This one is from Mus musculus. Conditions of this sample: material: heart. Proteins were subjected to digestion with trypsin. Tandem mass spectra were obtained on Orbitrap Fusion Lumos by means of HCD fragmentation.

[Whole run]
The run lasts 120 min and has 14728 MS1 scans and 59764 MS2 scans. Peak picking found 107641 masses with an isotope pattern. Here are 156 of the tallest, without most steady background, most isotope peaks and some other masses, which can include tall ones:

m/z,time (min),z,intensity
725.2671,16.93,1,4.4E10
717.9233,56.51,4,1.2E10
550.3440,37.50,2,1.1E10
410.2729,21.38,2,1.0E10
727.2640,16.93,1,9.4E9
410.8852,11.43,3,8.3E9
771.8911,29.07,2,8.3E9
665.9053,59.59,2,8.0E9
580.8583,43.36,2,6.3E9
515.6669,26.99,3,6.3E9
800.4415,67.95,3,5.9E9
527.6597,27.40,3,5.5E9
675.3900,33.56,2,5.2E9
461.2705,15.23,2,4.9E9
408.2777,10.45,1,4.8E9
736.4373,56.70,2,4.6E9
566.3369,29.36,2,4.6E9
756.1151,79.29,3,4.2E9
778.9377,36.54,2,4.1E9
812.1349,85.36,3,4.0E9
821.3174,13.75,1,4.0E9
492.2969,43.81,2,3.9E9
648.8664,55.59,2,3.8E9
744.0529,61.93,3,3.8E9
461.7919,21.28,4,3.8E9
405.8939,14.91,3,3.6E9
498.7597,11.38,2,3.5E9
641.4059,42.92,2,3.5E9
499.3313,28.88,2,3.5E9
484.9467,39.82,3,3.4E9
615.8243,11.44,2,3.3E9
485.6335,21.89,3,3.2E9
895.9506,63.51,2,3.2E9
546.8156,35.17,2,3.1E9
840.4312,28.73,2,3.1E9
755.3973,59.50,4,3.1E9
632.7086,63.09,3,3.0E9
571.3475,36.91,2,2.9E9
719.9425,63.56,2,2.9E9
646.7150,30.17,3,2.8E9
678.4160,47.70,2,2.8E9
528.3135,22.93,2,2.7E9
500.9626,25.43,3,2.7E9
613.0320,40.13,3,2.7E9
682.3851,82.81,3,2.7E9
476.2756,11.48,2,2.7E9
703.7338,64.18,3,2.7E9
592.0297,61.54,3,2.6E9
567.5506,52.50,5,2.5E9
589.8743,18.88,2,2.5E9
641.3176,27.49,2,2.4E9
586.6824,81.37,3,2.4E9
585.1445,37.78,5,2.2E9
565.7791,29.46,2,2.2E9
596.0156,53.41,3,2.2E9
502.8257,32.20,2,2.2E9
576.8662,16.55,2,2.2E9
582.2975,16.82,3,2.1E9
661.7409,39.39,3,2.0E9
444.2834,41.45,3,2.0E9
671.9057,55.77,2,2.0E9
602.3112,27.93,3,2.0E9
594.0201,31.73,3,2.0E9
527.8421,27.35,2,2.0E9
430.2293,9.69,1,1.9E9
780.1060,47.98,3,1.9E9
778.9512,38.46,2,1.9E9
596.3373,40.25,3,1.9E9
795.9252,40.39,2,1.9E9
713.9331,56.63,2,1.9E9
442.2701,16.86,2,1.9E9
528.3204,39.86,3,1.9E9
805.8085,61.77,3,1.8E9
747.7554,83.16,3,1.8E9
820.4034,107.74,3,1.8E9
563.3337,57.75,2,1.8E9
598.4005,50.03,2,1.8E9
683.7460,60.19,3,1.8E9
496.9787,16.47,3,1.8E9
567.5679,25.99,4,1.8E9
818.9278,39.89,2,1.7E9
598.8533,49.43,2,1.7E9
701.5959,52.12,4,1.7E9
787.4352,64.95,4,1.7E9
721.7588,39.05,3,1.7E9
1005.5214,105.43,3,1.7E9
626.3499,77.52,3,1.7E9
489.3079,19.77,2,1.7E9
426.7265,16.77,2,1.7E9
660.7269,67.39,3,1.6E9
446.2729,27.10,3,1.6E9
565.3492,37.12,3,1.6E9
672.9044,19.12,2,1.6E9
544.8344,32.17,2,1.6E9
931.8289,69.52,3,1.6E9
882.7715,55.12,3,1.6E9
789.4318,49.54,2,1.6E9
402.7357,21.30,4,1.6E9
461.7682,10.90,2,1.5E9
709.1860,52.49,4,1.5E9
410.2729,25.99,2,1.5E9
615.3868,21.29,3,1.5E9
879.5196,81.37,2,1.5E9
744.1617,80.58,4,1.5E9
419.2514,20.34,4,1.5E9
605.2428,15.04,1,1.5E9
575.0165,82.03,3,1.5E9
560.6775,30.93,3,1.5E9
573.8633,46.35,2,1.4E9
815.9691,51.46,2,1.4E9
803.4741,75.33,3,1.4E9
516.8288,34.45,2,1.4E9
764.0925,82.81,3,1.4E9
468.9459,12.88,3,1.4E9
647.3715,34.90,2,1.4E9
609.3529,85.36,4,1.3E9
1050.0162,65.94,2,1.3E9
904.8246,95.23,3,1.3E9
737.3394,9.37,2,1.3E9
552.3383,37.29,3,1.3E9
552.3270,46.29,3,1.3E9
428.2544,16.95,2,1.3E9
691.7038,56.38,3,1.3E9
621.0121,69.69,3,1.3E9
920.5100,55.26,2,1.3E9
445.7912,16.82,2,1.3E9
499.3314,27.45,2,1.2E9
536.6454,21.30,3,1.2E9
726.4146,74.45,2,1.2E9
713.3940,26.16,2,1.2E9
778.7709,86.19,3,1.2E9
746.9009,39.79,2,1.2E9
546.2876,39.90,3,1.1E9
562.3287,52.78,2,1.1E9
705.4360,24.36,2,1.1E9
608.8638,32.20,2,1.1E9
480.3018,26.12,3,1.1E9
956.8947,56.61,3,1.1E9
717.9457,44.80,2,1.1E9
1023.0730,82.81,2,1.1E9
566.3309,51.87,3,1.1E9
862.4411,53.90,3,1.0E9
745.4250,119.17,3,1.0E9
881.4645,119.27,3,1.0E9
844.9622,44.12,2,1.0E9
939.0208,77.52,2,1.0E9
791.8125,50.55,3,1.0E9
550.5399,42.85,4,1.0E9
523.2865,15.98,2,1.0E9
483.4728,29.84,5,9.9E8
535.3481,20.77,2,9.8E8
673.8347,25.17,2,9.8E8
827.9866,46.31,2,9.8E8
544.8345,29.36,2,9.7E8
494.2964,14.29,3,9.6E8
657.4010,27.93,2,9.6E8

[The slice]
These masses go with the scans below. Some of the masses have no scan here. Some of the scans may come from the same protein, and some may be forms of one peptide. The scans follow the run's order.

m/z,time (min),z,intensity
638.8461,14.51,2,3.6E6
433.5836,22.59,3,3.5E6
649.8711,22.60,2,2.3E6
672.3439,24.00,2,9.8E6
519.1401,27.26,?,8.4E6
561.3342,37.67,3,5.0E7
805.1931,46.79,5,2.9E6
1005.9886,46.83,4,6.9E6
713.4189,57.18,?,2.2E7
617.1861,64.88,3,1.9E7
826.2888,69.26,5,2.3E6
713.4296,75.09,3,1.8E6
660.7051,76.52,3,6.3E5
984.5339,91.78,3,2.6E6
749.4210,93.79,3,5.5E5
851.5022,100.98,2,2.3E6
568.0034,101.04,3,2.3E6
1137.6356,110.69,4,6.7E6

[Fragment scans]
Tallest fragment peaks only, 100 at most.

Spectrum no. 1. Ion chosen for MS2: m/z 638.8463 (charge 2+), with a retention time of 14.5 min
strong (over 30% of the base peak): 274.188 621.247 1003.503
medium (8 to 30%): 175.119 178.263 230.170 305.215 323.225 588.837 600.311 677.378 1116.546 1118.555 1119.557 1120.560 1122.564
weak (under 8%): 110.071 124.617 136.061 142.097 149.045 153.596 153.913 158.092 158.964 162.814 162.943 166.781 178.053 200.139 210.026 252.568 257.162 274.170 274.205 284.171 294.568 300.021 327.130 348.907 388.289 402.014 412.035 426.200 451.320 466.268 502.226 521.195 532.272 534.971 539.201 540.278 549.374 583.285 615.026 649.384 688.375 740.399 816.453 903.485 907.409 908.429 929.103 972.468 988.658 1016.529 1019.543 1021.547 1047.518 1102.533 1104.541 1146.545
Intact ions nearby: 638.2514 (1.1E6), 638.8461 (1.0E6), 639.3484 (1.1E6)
Best hit: unassigned

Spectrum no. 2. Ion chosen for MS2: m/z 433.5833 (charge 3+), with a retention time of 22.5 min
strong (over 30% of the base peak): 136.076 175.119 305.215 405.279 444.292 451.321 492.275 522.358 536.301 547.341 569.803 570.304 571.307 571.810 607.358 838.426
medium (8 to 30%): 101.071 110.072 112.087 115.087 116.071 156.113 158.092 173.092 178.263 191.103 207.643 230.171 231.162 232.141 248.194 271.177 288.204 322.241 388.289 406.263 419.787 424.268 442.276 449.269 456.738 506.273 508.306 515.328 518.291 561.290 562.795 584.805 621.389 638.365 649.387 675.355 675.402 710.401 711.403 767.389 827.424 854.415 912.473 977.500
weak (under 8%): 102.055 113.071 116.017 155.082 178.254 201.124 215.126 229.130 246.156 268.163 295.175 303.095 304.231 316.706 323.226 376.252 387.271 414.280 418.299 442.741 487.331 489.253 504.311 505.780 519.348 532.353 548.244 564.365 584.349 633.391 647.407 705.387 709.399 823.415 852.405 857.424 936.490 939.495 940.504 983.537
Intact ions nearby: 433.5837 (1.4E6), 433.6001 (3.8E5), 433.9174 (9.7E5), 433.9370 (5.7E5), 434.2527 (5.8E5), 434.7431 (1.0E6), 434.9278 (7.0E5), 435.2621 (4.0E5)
Best hit: (tmtpro)-RAC(cam)YGVLR
Probability: 99%
Peak labels:
m/z 112.087: immonium R-NH3
m/z 136.076: immonium Y
m/z 158.092: y1-NH3+
m/z 175.119: y1+
m/z 231.162: b1++
m/z 271.177: y2-NH3+
m/z 288.204: y2+
m/z 305.215: intact tag
m/z 387.271: y3+
m/z 444.292: y4+
m/z 456.738: b5++
m/z 506.273: b6++
m/z 515.328: b2-NH3+
m/z 532.353: b2+
m/z 607.358: y5+
m/z 675.355: b3-NH3+
m/z 767.389: y6+
m/z 838.426: y7+
m/z 912.473: b5+

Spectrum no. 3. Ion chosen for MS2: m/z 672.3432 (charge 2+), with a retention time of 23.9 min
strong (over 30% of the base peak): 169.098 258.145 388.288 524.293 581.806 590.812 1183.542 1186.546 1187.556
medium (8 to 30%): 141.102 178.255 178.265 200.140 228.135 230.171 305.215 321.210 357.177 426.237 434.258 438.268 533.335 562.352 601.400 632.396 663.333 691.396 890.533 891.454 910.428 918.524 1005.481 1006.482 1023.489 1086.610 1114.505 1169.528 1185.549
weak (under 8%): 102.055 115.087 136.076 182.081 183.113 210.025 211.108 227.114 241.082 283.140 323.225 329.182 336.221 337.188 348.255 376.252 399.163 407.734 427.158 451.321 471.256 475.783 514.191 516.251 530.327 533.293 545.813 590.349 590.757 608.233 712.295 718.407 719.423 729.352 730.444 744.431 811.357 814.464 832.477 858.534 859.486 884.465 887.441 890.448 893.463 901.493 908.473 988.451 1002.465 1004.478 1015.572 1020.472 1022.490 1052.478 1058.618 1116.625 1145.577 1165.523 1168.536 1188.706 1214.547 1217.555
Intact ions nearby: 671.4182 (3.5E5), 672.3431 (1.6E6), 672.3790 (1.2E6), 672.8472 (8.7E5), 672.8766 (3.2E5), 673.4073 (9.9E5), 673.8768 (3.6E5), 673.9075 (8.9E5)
Best hit: (tmtpro)-EVVSRGDDY
Probability: 99%
Peak labels:
m/z 102.055: immonium E
m/z 136.076: immonium Y
m/z 182.081: y1+
m/z 305.215: intact tag
m/z 434.258: b1+
m/z 438.268: b5++
m/z 524.293: b7++
m/z 581.806: b8++
m/z 608.233: y5-NH3+
m/z 632.396: b3+
m/z 663.333: precursor-H2O++
m/z 712.295: y6+
m/z 719.423: b4+
m/z 811.357: y7+
m/z 910.428: y8+
m/z 1145.577: b8-NH3+

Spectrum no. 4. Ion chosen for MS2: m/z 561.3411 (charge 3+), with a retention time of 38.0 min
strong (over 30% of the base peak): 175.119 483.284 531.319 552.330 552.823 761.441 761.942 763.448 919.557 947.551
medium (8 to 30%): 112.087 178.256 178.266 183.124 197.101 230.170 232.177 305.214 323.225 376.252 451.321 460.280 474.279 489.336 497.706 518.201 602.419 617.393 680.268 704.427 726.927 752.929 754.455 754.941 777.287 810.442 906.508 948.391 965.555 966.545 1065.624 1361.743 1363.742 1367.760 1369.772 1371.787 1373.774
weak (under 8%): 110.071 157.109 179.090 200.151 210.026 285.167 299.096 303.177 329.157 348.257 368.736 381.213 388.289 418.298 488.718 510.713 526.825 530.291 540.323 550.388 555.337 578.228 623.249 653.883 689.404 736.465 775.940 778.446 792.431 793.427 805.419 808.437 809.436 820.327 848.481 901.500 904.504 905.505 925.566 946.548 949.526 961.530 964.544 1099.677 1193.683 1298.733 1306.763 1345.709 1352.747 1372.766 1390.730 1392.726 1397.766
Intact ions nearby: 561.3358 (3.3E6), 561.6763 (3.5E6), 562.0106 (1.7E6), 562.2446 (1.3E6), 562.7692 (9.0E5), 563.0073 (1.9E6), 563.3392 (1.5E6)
Best hit: (tmtpro)-ALQSIEK(tmtpro)ER
Probability: 99%
Peak labels:
m/z 112.087: immonium R-NH3
m/z 157.109: y1-H2O+
m/z 175.119: y1+
m/z 305.214: intact tag
m/z 348.257: a1+
m/z 368.736: y3++
m/z 376.252: b1+
m/z 489.336: b2+
m/z 555.337: precursor-H2O+++
m/z 617.393: b3+
m/z 653.883: y8++
m/z 704.427: b4+
m/z 736.465: y3+
m/z 754.455: b8++
m/z 848.481: y4-NH3+
m/z 946.548: b6+
m/z 1065.624: y6+
m/z 1193.683: y7+
m/z 1306.763: y8+

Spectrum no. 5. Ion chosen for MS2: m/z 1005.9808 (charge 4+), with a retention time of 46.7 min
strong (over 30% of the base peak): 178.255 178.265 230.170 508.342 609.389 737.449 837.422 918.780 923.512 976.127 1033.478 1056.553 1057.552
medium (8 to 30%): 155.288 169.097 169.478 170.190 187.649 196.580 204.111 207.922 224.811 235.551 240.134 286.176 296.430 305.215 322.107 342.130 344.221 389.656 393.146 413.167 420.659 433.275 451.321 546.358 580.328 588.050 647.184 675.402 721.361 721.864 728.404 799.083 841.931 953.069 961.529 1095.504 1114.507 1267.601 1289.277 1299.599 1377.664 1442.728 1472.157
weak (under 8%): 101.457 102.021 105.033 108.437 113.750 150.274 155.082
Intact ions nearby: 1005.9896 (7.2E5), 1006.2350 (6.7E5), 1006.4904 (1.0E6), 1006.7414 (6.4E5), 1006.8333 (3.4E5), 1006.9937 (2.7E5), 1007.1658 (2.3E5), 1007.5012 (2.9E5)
Best hit: (tmtpro)-QLESQALEEK(tmtpro)ERDDDDEDGDGDADGATGK(tmtpro)
Probability: 90%
Peak labels:
m/z 305.215: intact tag
m/z 433.275: b1+
m/z 451.321: y1+
m/z 508.342: y2+
m/z 546.358: b2+
m/z 609.389: y3+
m/z 675.402: b3+
m/z 737.449: y5+
m/z 799.083: b15+++
m/z 837.422: b16+++
m/z 918.780: b18+++
m/z 923.512: y7+
m/z 961.529: b6+
m/z 976.127: b20+++
m/z 1033.478: b22+++
m/z 1095.504: b24+++
m/z 1114.507: b25+++
m/z 1267.601: y11+
m/z 1377.664: b18++

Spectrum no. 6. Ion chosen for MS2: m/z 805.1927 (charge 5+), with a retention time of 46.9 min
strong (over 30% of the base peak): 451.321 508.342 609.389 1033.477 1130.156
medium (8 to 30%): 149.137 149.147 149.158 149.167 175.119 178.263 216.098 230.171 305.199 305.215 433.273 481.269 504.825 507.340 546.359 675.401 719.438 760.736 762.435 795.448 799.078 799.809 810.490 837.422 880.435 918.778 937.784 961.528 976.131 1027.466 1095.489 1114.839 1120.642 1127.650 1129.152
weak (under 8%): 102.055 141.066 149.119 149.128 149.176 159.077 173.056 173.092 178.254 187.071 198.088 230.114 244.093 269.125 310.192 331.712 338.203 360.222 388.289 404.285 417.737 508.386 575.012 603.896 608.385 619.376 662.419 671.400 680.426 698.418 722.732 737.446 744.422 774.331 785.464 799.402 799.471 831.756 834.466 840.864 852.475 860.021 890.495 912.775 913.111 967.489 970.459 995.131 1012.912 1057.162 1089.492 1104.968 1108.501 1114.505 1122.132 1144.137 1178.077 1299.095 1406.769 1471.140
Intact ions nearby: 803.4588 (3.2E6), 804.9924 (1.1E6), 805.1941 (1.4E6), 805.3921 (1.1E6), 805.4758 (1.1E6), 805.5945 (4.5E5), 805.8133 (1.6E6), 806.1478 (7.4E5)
Best hit: (tmtpro)-QLESQALEEK(tmtpro)ERDDDDEDGDGDADGATGK(tmtpro) isolated at M+1
Probability: 99%
Peak labels:
m/z 102.055: immonium E
m/z 141.066: TG-H2O internal
m/z 159.077: TG internal
m/z 173.056: DG internal
m/z 173.092: AT internal
m/z 187.071: DA internal
m/z 198.088: SQ-H2O internal
m/z 216.098: SQ internal
m/z 230.114: GAT internal
m/z 244.093: GDA internal
m/z 305.199: y3++
m/z 305.215: intact tag
m/z 331.712: y4-H2O++
m/z 360.222: y5-H2O++
m/z 417.737: y6-H2O++
m/z 433.273: b1+
m/z 451.321: y1+
m/z 508.342: y2+
m/z 546.359: b2+
m/z 609.389: y3+
m/z 662.419: y4-H2O+
m/z 675.401: b3+
m/z 680.426: y4+
m/z 719.438: y5-H2O+
m/z 737.446: y5+
m/z 744.422: b4-H2O+
m/z 760.736: b14+++
m/z 762.435: b4+
m/z 799.078: b15+++
m/z 834.466: y6-H2O+
m/z 837.422: b16+++
m/z 852.475: y6+
m/z 880.435: b17+++
m/z 890.495: b5+
m/z 918.778: b18+++
m/z 937.784: b19+++
m/z 961.528: b6+
m/z 976.131: b20+++
m/z 995.131: b21+++
m/z 1033.477: b22+++
m/z 1057.162: b23+++
m/z 1095.489: b24+++
m/z 1114.505: b25+++
m/z 1114.839: b25+++ iso1

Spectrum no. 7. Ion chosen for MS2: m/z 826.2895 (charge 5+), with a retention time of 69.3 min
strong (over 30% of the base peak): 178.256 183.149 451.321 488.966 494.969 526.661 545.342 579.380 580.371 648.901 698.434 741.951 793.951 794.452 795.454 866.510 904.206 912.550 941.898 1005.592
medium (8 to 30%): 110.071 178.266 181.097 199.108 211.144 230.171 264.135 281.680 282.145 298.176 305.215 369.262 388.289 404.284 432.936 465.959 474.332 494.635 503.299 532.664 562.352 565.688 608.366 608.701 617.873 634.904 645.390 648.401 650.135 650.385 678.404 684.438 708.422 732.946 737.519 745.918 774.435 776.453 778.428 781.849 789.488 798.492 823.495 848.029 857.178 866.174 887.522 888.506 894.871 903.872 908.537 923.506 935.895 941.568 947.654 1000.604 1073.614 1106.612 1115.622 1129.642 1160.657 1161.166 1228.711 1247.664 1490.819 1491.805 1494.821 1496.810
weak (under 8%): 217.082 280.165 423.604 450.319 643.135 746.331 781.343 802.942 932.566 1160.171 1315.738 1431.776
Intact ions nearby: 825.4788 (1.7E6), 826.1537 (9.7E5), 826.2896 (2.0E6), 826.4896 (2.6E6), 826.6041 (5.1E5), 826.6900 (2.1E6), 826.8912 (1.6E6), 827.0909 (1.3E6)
Best hit: (tmtpro)-K(tmtpro)PLPDHVSIVEPK(tmtpro)DEILPTTPISEQK(tmtpro)
Probability: 99%
Peak labels:
m/z 110.071: immonium H
m/z 181.097: PT-H2O internal
m/z 183.149: PL-CO internal
m/z 199.108: PT internal
m/z 211.144: PL internal
m/z 217.082: SE internal
m/z 280.165: PIS-H2O internal
m/z 281.680: y2-NH3++
m/z 298.176: PIS internal
m/z 305.215: intact tag
m/z 369.262: b1++
m/z 432.936: b6+++
m/z 451.321: y1+
m/z 465.959: b7+++
m/z 474.332: b3++
m/z 494.969: b8+++
m/z 503.299: y6++
m/z 532.664: b9+++
m/z 562.352: y2-NH3+
m/z 565.688: b10+++
m/z 579.380: y2+
m/z 580.371: b5++
m/z 608.701: b11+++
m/z 645.390: PK(tmtpro)D internal
m/z 648.901: b6++
m/z 698.434: b7++
m/z 708.422: y3+
m/z 732.946: b8-H2O++
m/z 737.519: b1+
m/z 741.951: b8++
m/z 774.435: EPK(tmtpro)D internal
m/z 778.428: y4-NH3+
m/z 789.488: b9-H2O++
m/z 795.454: y4+
m/z 798.492: b9++
m/z 823.495: b14+++
m/z 848.029: b10++
m/z 866.510: b15+++
m/z 887.522: PK(tmtpro)DEI internal
m/z 904.206: b16+++
m/z 908.537: y5+
m/z 912.550: b11++
m/z 941.898: b17+++
m/z 947.654: b3+
m/z 1000.604: PK(tmtpro)DEIL internal
m/z 1005.592: y6+

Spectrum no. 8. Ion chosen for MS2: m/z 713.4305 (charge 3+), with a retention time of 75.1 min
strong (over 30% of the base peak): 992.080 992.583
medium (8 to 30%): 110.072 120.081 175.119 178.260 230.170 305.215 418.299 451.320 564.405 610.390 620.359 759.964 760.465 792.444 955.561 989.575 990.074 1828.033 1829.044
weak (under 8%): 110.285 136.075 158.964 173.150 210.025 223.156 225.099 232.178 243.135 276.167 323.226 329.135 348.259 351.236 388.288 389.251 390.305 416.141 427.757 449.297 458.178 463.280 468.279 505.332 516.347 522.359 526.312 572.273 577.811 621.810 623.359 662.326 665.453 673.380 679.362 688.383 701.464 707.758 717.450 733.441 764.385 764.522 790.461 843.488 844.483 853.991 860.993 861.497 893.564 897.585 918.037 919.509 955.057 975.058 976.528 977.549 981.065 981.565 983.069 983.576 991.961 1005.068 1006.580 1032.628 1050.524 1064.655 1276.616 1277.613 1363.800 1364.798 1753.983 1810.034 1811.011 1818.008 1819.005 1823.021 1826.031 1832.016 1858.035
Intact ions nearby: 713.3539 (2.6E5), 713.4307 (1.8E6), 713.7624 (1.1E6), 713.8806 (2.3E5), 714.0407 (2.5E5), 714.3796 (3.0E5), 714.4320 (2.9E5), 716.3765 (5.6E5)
Best hit: (tmtpro)-LSDIGEGIREVTIK(tmtpro)
Probability: 99%
Peak labels:
m/z 305.215: intact tag
m/z 390.305: a1+
m/z 418.299: b1+
m/z 451.320: y1+
m/z 505.332: b2+
m/z 564.405: y2+
m/z 610.390: y8++
m/z 620.359: b3+
m/z 623.359: b9++
m/z 665.453: y3+
m/z 679.362: b10-NH3++
m/z 707.758: precursor-NH3+++
m/z 733.441: b4+
m/z 759.964: y11++
m/z 760.465: y11++ iso1
m/z 764.522: y4+
m/z 790.461: b5+
m/z 844.483: b13++
m/z 860.993: y13++
m/z 861.497: y13++ iso1
m/z 893.564: y5+
m/z 919.509: b6+
m/z 976.528: b7+

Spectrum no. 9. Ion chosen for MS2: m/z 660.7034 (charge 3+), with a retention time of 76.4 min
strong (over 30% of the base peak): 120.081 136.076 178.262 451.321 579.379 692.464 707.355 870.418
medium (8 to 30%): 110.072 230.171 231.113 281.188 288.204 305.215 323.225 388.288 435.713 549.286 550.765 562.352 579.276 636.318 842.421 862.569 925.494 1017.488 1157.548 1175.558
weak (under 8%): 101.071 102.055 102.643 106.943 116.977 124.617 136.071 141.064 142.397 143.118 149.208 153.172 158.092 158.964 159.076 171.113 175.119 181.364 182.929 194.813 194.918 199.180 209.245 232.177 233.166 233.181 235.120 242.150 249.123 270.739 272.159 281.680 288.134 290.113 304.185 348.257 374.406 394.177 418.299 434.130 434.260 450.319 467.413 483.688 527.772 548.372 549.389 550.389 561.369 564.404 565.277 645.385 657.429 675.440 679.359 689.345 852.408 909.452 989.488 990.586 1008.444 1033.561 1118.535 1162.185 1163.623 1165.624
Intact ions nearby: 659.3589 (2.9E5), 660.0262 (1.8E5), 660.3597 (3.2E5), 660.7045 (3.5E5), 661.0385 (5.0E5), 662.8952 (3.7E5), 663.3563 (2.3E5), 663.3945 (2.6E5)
Best hit: (tmtpro)-EDSAYFTGILQK(tmtpro)
Probability: 99%
Peak labels:
m/z 101.071: immonium Q
m/z 102.055: immonium E
m/z 120.081: immonium F
m/z 136.076: immonium Y
m/z 143.118: GI-CO internal
m/z 159.076: SA internal
m/z 171.113: GI internal
m/z 231.113: FT-H2O internal
m/z 242.150: LQ internal
m/z 249.123: FT internal
m/z 272.159: TGI internal
m/z 281.680: y2-NH3++
m/z 305.215: intact tag
m/z 434.260: b1+
m/z 451.321: y1+
m/z 549.286: b2+
m/z 561.369: y2-H2O+
m/z 562.352: y2-NH3+
m/z 579.379: y2+
m/z 636.318: b3+
m/z 675.440: y3-NH3+
m/z 679.359: a4+
m/z 689.345: b4-H2O+
m/z 692.464: y3+
m/z 707.355: b4+
m/z 842.421: a5+
m/z 852.408: b5-H2O+
m/z 862.569: y5+
m/z 870.418: b5+
m/z 989.488: a6+
m/z 1017.488: b6+
m/z 1118.535: b7+
m/z 1157.548: b8-H2O+
m/z 1175.558: b8+

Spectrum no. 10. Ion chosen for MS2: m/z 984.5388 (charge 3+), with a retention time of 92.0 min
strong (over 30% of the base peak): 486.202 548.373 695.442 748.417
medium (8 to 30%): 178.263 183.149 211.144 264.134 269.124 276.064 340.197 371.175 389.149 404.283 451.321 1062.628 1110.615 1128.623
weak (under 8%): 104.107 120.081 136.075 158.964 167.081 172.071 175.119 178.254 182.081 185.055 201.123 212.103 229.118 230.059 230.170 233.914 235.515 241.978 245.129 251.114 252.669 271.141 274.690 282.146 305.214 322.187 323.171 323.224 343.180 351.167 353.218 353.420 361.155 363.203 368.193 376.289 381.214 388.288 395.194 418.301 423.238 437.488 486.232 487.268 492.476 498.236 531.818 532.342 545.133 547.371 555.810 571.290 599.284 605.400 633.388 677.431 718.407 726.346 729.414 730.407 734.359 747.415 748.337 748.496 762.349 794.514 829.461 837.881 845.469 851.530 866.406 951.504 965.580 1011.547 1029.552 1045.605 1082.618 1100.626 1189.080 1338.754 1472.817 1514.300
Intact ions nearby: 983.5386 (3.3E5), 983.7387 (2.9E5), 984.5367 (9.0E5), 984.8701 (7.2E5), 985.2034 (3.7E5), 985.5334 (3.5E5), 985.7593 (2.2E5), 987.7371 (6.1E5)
Best hit: (tmtpro)-VQTDPPSVPIC(cam)DLYPNGVFPK(tmtpro)
Probability: 99%
Peak labels:
m/z 120.081: immonium F
m/z 136.075: immonium Y
m/z 172.071: NG internal
m/z 183.149: PI-CO internal
m/z 201.123: DL-CO internal
m/z 211.144: PI internal
m/z 212.103: PN internal
m/z 229.118: DL internal
m/z 245.129: FP internal
m/z 264.134: PPS-H2O internal
m/z 269.124: PNG internal
m/z 271.141: NGV internal
m/z 274.690: y2++
m/z 276.064: C(cam)D internal
m/z 282.146: PPS internal
m/z 305.214: intact tag
m/z 368.193: PNGV internal
m/z 371.175: PIC(cam) internal
m/z 376.289: a1+
m/z 381.214: PPSV internal
m/z 389.149: IC(cam)D internal
m/z 404.283: b1+
m/z 451.321: y1+
m/z 486.202: PIC(cam)D internal
m/z 531.818: y7++
m/z 532.342: b2+
m/z 548.373: y2+
m/z 599.284: PIC(cam)DL internal
m/z 605.400: a3+
m/z 633.388: b3+
m/z 677.431: y3-H2O+
m/z 695.442: y3+
m/z 730.407: b4-H2O+
m/z 748.417: b4+
m/z 762.349: PIC(cam)DLY internal
m/z 794.514: y4+
m/z 845.469: b5+
m/z 851.530: y5+
m/z 965.580: y6+
m/z 1011.547: b7-H2O+
m/z 1029.552: b7+
m/z 1045.605: y7-NH3+
m/z 1062.628: y7+
m/z 1100.626: a8+
m/z 1110.615: b8-H2O+
m/z 1128.623: b8+
m/z 1338.754: b10+

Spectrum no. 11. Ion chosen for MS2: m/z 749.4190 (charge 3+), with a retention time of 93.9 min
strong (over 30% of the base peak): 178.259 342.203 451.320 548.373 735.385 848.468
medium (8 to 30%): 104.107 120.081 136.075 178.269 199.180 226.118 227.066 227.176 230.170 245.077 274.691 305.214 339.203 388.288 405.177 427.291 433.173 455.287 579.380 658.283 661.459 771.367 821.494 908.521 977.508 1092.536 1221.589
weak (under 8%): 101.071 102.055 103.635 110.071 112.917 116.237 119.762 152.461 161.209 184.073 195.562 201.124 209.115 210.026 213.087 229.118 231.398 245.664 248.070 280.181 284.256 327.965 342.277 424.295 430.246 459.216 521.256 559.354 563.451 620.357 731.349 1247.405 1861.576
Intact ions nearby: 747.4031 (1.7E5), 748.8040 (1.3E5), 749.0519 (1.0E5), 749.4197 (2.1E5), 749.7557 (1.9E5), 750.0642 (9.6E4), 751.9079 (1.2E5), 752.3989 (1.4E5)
Best hit: IIDLIPDGYPQISC(cam)LPK(tmtpro)
Probability: 99%
Peak labels:
m/z 101.071: immonium Q
m/z 136.075: immonium Y
m/z 199.180: a2+
m/z 227.176: b2+
m/z 274.691: y2++
m/z 305.214: intact tag
m/z 339.203: PQI internal
m/z 342.203: b3+
m/z 427.291: a4+
m/z 433.173: PDGY internal
m/z 451.320: y1+
m/z 455.287: b4+
m/z 548.373: y2+
m/z 658.283: PDGYPQ internal
m/z 661.459: y3+
m/z 821.494: y4+
m/z 908.521: y5+

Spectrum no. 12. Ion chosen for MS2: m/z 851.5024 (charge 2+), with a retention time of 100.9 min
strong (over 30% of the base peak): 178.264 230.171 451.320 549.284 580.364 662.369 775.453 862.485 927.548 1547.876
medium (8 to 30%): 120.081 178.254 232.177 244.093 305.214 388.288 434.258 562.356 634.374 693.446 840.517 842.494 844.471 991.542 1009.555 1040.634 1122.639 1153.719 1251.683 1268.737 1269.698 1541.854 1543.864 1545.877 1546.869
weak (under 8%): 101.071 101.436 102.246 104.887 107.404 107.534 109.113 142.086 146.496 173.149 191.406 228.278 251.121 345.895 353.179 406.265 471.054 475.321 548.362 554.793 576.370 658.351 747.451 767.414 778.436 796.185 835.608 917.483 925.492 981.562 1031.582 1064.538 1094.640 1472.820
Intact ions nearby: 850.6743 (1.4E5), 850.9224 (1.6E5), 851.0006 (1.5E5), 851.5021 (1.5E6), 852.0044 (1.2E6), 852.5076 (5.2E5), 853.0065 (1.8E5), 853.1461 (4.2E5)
Best hit: (tmtpro)-EDILSFLEK(tmtpro)
Probability: 99%
Peak labels:
m/z 120.081: immonium F
m/z 305.214: intact tag
m/z 406.265: a1+
m/z 434.258: b1+
m/z 451.320: y1+
m/z 549.284: b2+
m/z 562.356: y2-H2O+
m/z 580.364: y2+
m/z 634.374: a3+
m/z 662.369: b3+
m/z 693.446: y3+
m/z 775.453: b4+
m/z 840.517: y4+
m/z 842.494: precursor-H2O++
m/z 844.471: b5-H2O+
m/z 862.485: b5+
m/z 927.548: y5+
m/z 981.562: a6+
m/z 991.542: b6-H2O+
m/z 1009.555: b6+
m/z 1040.634: y6+
m/z 1094.640: a7+
m/z 1122.639: b7+
m/z 1153.719: y7+
m/z 1251.683: b8+
m/z 1268.737: y8+

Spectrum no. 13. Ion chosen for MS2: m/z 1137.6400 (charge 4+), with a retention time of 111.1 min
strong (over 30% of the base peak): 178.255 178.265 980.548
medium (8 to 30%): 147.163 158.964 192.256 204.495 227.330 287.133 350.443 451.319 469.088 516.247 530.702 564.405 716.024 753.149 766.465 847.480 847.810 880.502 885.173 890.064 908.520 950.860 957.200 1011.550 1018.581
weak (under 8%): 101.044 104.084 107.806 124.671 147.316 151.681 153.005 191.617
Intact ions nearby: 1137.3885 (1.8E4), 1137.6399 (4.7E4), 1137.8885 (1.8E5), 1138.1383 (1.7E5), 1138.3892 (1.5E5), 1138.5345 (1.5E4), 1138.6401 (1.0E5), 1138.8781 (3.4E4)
Best hit: no reliable match

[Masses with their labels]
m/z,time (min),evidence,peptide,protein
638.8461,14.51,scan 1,unknown,-
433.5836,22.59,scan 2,(tmtpro)-RAC(cam)YGVLR,Rps3
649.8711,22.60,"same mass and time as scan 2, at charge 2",(tmtpro)-RAC(cam)YGVLR,Rps3
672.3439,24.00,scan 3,(tmtpro)-EVVSRGDDY,Metap2
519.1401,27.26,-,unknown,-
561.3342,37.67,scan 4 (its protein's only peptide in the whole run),(tmtpro)-ALQSIEK(tmtpro)ER,Tmem205 (rests on one peptide)
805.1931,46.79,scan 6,(tmtpro)-QLESQALEEK(tmtpro)ERDDDDEDGDGDADGATGK(tmtpro) isolated at M+1,Metap2
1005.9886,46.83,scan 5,(tmtpro)-QLESQALEEK(tmtpro)ERDDDDEDGDGDADGATGK(tmtpro),Metap2
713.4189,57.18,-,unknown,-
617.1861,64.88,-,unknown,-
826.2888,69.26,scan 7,(tmtpro)-K(tmtpro)PLPDHVSIVEPK(tmtpro)DEILPTTPISEQK(tmtpro),Rps3
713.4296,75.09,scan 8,(tmtpro)-LSDIGEGIREVTIK(tmtpro),Dbt
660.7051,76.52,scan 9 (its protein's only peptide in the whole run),(tmtpro)-EDSAYFTGILQK(tmtpro),Rtn1 (rests on one peptide)
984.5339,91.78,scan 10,(tmtpro)-VQTDPPSVPIC(cam)DLYPNGVFPK(tmtpro),Metap2
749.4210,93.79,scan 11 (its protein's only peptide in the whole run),IIDLIPDGYPQISC(cam)LPK(tmtpro),Atp1b3 (rests on one peptide)
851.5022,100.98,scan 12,(tmtpro)-EDILSFLEK(tmtpro),Dbt
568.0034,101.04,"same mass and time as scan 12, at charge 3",(tmtpro)-EDILSFLEK(tmtpro),Dbt
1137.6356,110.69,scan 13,unknown,-

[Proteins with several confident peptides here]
- Scans 2 and 7: 2 peptides of Small ribosomal subunit protein uS3 (Rps3, P62908). These scans cover residues 117-124 and 202-227 of its 243 residues.
- Scans 3, 5, 6 and 10: 3 peptides of Methionine aminopeptidase 2 (Metap2, O08663). These scans cover residues 70-98, 111-131 and 470-478 of its 478 residues.
- Scans 8 and 12: 2 peptides of Lipoamide acyltransferase component of branched-chain alpha-keto acid dehydrogenase complex, mitochondrial (Dbt, P53395). These scans cover residues 69-82 and 203-211 of its 482 residues.